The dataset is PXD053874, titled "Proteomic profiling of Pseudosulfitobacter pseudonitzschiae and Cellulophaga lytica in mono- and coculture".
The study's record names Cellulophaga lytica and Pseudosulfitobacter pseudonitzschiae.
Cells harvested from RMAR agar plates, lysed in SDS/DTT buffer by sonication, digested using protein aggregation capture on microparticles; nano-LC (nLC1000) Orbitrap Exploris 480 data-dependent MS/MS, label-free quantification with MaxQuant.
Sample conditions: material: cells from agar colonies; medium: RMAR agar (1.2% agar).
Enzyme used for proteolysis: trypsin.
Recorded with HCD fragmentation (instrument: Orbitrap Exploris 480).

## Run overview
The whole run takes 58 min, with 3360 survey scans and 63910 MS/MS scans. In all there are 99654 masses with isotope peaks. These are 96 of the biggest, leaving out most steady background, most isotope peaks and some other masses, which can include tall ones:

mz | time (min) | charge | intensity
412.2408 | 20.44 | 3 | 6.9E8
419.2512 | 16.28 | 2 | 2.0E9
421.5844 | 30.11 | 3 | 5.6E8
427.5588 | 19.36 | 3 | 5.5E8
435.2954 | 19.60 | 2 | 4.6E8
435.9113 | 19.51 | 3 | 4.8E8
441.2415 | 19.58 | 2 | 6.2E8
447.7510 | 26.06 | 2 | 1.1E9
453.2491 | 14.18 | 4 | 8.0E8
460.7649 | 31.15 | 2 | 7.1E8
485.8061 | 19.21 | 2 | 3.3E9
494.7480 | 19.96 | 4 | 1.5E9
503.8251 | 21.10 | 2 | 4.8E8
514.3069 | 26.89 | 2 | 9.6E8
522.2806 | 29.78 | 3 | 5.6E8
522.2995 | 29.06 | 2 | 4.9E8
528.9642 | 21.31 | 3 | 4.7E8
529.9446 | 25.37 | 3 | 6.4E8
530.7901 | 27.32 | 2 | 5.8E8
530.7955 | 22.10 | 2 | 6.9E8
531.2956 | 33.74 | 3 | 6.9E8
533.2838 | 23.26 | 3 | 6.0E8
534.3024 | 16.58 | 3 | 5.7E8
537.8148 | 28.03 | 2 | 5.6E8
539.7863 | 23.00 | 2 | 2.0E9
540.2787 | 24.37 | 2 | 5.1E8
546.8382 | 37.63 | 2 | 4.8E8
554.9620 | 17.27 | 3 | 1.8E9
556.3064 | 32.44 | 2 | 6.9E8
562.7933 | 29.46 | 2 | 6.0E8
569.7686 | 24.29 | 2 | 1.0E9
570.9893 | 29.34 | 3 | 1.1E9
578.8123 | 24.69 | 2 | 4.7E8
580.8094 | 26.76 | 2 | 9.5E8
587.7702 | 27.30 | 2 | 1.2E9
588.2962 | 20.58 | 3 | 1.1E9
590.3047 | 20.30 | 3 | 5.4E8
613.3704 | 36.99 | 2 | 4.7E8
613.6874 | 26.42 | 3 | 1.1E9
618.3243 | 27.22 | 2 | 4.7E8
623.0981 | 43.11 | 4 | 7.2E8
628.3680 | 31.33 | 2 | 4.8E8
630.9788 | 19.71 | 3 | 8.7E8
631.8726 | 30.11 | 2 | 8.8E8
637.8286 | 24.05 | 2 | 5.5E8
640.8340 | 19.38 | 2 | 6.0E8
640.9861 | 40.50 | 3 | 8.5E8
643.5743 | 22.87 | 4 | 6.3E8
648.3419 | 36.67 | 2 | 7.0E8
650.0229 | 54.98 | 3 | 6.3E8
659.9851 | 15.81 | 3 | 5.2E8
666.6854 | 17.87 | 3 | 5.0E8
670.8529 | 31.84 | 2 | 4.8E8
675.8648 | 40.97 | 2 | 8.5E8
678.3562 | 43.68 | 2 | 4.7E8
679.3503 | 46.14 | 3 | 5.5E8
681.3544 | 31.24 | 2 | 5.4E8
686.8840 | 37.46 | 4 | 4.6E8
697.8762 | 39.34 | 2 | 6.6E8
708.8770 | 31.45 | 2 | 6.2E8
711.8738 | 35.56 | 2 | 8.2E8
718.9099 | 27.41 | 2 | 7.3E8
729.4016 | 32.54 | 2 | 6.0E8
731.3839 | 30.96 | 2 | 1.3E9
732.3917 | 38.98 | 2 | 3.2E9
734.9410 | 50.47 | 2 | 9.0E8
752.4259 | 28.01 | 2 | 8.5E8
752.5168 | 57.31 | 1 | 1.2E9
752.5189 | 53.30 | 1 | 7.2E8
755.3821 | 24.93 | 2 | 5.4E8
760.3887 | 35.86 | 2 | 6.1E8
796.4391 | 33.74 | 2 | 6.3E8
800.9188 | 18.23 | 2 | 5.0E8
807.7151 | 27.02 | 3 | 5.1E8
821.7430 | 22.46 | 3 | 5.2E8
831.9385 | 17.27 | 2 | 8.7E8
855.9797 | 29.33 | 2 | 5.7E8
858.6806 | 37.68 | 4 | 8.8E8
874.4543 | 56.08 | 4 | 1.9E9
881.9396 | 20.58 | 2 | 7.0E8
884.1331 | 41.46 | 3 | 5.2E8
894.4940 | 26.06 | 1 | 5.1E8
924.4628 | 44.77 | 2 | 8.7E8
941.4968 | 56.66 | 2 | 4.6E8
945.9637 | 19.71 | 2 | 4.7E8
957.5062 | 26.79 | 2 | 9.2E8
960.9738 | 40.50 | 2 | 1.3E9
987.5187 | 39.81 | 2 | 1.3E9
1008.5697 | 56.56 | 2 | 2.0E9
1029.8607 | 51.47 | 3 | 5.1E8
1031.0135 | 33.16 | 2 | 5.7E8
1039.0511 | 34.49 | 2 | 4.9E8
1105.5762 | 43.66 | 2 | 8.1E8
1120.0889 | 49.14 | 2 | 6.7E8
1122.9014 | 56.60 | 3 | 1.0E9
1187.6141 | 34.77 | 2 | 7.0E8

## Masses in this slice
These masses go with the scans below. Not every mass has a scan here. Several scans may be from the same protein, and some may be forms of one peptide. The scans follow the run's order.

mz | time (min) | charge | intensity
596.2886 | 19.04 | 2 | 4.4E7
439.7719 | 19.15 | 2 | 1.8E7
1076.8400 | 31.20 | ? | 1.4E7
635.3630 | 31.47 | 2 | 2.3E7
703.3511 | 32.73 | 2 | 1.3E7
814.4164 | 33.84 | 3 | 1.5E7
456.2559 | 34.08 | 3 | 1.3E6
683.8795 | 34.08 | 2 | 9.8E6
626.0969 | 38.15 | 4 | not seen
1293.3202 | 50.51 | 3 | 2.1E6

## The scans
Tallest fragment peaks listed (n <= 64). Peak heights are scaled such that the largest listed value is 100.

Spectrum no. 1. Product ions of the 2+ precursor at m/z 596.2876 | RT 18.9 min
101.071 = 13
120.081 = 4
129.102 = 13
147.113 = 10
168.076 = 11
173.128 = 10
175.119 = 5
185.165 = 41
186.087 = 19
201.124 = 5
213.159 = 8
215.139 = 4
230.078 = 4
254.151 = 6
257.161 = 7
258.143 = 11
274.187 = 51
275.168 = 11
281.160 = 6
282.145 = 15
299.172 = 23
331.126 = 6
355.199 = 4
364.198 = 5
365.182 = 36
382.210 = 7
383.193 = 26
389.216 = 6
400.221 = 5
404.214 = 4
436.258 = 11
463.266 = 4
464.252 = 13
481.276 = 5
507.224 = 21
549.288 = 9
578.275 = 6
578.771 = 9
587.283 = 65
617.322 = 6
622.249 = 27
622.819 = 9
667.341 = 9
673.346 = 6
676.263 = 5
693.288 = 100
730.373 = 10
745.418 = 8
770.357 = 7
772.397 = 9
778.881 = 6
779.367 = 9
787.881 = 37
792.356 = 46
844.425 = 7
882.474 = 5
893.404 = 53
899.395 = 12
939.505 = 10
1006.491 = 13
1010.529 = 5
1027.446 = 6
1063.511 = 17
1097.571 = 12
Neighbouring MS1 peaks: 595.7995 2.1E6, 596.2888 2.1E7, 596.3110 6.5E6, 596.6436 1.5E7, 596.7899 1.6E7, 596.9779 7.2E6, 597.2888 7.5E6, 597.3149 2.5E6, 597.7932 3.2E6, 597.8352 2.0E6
Labelled peaks: -
Ranked matches: unassigned

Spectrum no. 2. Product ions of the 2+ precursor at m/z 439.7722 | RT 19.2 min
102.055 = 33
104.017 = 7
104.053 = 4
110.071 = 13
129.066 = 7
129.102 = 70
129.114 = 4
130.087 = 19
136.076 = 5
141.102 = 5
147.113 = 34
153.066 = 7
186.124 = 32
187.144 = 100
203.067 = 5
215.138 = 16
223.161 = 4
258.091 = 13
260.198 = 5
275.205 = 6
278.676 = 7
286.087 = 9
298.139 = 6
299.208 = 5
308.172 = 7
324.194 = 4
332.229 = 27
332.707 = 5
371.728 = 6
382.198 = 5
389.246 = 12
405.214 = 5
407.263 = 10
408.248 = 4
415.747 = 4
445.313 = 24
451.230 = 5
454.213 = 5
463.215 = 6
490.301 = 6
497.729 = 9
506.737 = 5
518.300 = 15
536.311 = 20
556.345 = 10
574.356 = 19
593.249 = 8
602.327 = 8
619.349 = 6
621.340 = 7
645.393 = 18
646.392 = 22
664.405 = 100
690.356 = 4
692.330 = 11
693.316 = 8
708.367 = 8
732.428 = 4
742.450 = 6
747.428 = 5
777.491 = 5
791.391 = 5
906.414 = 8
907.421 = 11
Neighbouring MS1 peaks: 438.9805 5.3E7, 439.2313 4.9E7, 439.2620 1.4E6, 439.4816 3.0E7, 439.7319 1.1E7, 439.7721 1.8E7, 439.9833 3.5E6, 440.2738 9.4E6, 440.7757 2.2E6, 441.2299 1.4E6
Labelled peaks: y(1) +K = 147.113; y(2) +L = 260.198; y(3) +F = 407.263; y(4) +E = 536.311; y(5) +K = 664.405; y(5) 2+ = 332.707; y(6) +I = 777.491; y(6) 2+ = 389.246; b(2) +TI = 215.138; b(5) +KEF = 619.349; b(6) +L = 732.428; y(1)-H2O = 129.102; y(1)-NH3 = 130.087; y(4)-H2O = 518.300; y(5)-H2O = 646.392; y(5)-NH3 2+ = 324.194; b(5)-NH3 = 602.327; a(2) = 187.144; int. KEF = 405.214; immonium E = 102.055
Ranked matches: {"TIKEFLK": 0.99}

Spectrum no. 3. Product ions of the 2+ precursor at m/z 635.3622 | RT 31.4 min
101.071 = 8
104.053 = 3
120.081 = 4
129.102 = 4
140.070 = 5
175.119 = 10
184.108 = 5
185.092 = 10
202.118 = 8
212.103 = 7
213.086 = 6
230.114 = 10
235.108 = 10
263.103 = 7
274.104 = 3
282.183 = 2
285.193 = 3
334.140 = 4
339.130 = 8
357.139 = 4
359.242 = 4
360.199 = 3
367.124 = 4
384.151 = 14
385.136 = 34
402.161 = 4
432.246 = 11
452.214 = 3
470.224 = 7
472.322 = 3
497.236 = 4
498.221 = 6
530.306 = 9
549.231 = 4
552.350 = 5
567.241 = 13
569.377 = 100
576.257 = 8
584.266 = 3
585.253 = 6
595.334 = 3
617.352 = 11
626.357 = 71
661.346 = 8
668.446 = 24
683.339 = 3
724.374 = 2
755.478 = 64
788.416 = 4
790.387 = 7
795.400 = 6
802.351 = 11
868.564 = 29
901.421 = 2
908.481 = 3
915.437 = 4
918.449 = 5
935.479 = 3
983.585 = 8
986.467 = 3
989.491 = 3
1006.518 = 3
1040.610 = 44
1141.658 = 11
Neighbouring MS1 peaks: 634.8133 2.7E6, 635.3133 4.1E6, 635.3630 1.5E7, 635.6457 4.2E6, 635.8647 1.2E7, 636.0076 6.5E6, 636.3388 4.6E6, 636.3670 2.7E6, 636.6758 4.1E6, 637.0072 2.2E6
Labelled peaks: y(1) +R = 175.119; y(3) +AL = 359.242; y(4) +L = 472.322; y(5) +P = 569.377; y(6) +V = 668.446; y(7) +S = 755.478; y(8) +L = 868.564; y(9) +D = 983.585; y(10) +G = 1040.610; y(11) +T = 1141.658; b(2) +QT = 230.114; b(4) +GD = 402.161; y(5)-NH3 = 552.350; b(2)-H2O = 212.103; b(2)-NH3 = 213.086; b(4)-H2O = 384.151; b(4)-NH3 = 385.136; b(5)-H2O = 497.236; b(5)-NH3 = 498.221; b(6)-H2O = 584.266; b(6)-NH3 = 585.253; b(7)-H2O = 683.339; a(1) = 101.071; a(2) = 202.118; prec-H2O 2+ = 626.357; int. TGD = 274.104; int. PLA = 282.183
Ranked matches: {"QTGDLSVPLALR": 0.99}
Probable co-eluting peptide: HFQYPEIAQEMGIQGR (3+), giving y(3) = 360.199; y(5) = 530.306; b(4) = 576.257; y(6) = 661.346; y(7) = 790.387; b(6) = 802.351; b(7) = 915.437; y(8) = 918.449; b(8) = 986.467

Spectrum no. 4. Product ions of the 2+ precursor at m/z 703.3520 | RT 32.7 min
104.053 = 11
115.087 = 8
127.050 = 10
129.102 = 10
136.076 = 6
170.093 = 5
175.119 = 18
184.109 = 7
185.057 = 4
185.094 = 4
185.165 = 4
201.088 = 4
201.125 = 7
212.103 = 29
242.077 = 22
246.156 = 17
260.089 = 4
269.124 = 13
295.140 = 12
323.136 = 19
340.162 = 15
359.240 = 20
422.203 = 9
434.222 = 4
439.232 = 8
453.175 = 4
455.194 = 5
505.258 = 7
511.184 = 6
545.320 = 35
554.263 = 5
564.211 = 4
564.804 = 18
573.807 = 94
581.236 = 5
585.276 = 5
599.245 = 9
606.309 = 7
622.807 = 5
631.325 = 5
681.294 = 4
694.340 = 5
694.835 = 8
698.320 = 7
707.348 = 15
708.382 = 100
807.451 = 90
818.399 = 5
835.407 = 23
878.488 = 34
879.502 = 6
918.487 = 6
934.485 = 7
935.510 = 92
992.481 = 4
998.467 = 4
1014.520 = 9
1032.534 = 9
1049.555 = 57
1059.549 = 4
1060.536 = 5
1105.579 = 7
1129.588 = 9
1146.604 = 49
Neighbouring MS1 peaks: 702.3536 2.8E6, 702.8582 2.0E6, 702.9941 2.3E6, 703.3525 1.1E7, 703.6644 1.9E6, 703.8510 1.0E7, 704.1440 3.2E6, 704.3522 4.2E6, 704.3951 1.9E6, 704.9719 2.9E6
Labelled peaks: y(1) +R = 175.119; y(2) +A = 246.156; y(3) +L = 359.240; y(4) +W = 545.320; y(5) +Y = 708.382; y(6) +V = 807.451; y(7) +A = 878.488; y(8) +G = 935.510; y(9) +N = 1049.555; y(10) +P = 1146.604; y(10) 2+ = 573.807; y(11) 2+ +D = 631.325; b(3) +GSD = 260.089; b(7) = 599.245; y(8)-NH3 = 918.487; y(9)-NH3 = 1032.534; y(10)-NH3 = 1129.588; y(11)-NH3 2+ = 622.807; b(2)-H2O = 127.050; b(3)-H2O = 242.077; b(5)-H2O = 453.175; b(6)-NH3 = 511.184; b(7)-H2O = 581.236; prec-H2O 2+ = 694.340; prec-NH3 2+ = 694.835; int. PN-CO = 184.109; int. PN = 212.103; int. PNG = 269.124; int. PNGA = 340.162; int. PNGAV = 439.232; immonium Y = 136.076
Ranked matches: {"GSDPNGAVYWLAR": 0.99}

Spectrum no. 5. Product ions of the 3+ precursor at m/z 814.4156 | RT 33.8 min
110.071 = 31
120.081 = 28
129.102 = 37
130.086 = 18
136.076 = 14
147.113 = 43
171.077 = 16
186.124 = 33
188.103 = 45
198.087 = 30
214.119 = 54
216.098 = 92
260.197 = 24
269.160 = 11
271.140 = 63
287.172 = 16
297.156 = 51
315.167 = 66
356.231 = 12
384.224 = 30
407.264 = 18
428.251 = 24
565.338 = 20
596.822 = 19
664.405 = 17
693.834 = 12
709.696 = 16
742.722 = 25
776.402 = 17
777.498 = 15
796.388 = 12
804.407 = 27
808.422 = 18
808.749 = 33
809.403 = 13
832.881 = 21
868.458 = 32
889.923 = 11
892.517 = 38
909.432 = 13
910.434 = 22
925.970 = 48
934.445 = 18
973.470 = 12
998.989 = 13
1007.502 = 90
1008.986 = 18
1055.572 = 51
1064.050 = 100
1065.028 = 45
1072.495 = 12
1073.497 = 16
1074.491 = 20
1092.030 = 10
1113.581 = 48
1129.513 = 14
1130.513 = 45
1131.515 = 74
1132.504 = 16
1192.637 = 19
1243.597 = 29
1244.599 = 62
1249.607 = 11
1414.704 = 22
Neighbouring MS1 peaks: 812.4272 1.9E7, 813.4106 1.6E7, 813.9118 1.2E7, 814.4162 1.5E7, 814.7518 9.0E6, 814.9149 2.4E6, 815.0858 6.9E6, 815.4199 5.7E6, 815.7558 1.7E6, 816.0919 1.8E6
Labelled peaks: y(1) +K = 147.113; y(2) +I = 260.197; y(3) +F = 407.264; y(5) +SA = 565.338; y(6) +V = 664.405; y(8) +DI = 892.517; y(9) +Y = 1055.572; y(10) +H = 1192.637; y(10) 2+ = 596.822; y(14) 2+ = 804.407; y(15) 2+ +K = 868.458; y(16) 2+ +D = 925.970; y(17) 2+ +Y = 1007.502; y(18) 2+ +L = 1064.050; y(18) 3+ = 709.696; y(19) 2+ +V = 1113.581; y(19) 3+ = 742.722; y(20) 3+ +T = 776.402; b(2) +NT = 216.098; b(3) +V = 315.167; b(4) +L = 428.251; b(11) = 1249.607; b(12) 2+ +H = 693.834; b(14) 2+ +YD = 832.881; y(1)-H2O = 129.102; y(1)-NH3 = 130.086; y(17)-NH3 2+ = 998.989; b(2)-H2O = 198.087; b(3)-H2O = 297.156; b(17)-H2O 2+ = 973.470; b(18)-H2O 2+ = 1008.986; a(2) = 188.103; a(3) = 287.172; prec-H2O 3+ = 808.422; prec-NH3 3+ = 808.749; immonium H = 110.071; immonium F = 120.081; immonium Y = 136.076
Ranked matches: {"NTVLYDKTGEQHYDIVSAFIK": 0.99}

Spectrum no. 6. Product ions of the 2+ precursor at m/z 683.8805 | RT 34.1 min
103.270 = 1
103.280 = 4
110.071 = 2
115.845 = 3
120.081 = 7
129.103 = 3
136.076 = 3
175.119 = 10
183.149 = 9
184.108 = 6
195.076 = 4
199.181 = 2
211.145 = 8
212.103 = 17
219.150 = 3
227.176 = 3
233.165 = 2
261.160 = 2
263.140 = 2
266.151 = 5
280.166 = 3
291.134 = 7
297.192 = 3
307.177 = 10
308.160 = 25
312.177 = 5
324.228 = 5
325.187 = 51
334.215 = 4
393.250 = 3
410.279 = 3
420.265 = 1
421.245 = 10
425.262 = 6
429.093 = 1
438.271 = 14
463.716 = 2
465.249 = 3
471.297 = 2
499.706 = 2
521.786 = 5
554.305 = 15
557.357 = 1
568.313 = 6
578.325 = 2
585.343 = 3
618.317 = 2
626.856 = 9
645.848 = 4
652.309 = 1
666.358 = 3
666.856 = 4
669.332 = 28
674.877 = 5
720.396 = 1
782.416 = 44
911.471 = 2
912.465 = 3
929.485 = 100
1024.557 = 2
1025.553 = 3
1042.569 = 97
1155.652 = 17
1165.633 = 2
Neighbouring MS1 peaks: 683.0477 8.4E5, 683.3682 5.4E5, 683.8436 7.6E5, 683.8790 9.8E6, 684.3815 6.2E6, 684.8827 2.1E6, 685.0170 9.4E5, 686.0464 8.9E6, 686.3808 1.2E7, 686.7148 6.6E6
Labelled peaks: y(1) +R = 175.119; y(2) +H = 312.177; y(3) +I = 425.262; y(4) +E = 554.305; y(5) +D = 669.332; y(6) +I = 782.416; y(7) +F = 929.485; y(7) 2+ = 465.249; y(8) +L = 1042.569; y(8) 2+ = 521.786; y(9) +I = 1155.652; y(9) 2+ = 578.325; y(10) 2+ +P = 626.856; b(2) +NP = 212.103; b(3) +I = 325.187; b(4) +L = 438.271; b(5) +F = 585.343; y(5)-NH3 = 652.309; y(7)-H2O = 911.471; y(7)-NH3 = 912.465; y(8)-H2O = 1024.557; b(2)-NH3 = 195.076; b(3)-H2O = 307.177; b(3)-NH3 = 308.160; b(4)-H2O = 420.265; b(4)-NH3 = 421.245; b(5)-NH3 = 568.313; a(2) = 184.108; a(3) = 297.192; a(4) = 410.279; prec-H2O 2+ = 674.877; int. PI-CO = 183.149; int. IL-CO = 199.181; int. PI = 211.145; int. IL = 227.176; int. LF-CO = 233.165; int. LF = 261.160; int. PIL = 324.228; int. PILF = 471.297; immonium H = 110.071; immonium F = 120.081
Ranked matches: {"NPILFIDEIHR": 0.99}

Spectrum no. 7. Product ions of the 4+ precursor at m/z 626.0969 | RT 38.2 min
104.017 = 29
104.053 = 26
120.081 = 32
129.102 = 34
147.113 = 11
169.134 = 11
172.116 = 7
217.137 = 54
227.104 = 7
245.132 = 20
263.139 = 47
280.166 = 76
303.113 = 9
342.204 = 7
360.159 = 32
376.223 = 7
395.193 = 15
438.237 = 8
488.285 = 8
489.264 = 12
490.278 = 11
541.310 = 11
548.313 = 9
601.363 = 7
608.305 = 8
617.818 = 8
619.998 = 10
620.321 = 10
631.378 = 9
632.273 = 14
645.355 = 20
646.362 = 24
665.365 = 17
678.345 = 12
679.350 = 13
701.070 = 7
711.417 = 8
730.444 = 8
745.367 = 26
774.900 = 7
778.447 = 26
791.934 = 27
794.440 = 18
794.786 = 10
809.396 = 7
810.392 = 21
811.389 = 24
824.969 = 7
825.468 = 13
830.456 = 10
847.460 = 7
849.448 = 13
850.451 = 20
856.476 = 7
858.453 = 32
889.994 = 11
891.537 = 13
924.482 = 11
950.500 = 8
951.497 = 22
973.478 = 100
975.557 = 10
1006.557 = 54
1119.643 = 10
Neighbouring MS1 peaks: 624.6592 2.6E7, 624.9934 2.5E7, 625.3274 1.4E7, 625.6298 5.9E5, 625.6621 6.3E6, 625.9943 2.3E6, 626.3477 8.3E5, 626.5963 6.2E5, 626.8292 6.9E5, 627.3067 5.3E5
Labelled peaks: y(5) = 631.378; y(6) +V = 730.444; y(9) 2+ +HDL = 548.313; y(13) 2+ = 791.934; b(2) +C[+71.0371]Q = 303.113; y(14)-NH3 2+ = 847.460; immonium F = 120.081
Ranked matches: {"C[+71.0371]QVYILKPFDKHDLVTLLER": 0.90}

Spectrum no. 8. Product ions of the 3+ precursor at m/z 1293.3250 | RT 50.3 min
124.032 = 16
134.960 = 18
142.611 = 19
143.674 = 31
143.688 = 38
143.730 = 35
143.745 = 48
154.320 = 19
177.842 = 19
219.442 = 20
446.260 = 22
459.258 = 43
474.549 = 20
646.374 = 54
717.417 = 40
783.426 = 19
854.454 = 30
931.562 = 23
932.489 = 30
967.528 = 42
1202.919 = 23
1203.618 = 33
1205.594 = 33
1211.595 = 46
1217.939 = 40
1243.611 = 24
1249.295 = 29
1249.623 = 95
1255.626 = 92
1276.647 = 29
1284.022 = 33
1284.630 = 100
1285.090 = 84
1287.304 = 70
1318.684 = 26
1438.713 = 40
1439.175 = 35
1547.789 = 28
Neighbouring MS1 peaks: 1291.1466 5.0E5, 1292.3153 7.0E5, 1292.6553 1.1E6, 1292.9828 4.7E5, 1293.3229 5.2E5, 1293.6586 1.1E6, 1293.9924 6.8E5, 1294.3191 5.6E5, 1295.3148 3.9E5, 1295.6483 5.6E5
Labelled peaks: -
Ranked matches: no peptide assigned

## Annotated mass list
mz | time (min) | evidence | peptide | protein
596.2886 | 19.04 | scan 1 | unknown | -
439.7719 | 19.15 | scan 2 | TIKEFLK | Replication-associated recombination protein A (F0REX8)
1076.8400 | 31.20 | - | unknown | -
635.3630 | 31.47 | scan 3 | QTGDLSVPLALR | Replication-associated recombination protein A (F0REX8)
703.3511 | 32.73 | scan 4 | GSDPNGAVYWLAR | Replication-associated recombination protein A (F0REX8)
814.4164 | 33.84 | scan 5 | NTVLYDKTGEQHYDIVSAFIK | Replication-associated recombination protein A (F0REX8)
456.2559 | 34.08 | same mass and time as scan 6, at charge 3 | NPILFIDEIHR | Replication-associated recombination protein A (F0REX8)
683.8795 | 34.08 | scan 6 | NPILFIDEIHR | Replication-associated recombination protein A (F0REX8)
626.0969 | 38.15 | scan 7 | C[+71.0371]QVYILKPFDKHDLVTLLER | Replication-associated recombination protein A (F0REX8)
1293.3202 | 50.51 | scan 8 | unknown | -

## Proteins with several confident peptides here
- Scans 2, 3, 4, 5, 6 and 7: 6 peptides of Replication-associated recombination protein A (Celly_2132, F0REX8). These scans cover residues 98-108, 148-167, 229-249, 253-265, 347-358 and 410-416 of its 425 residues.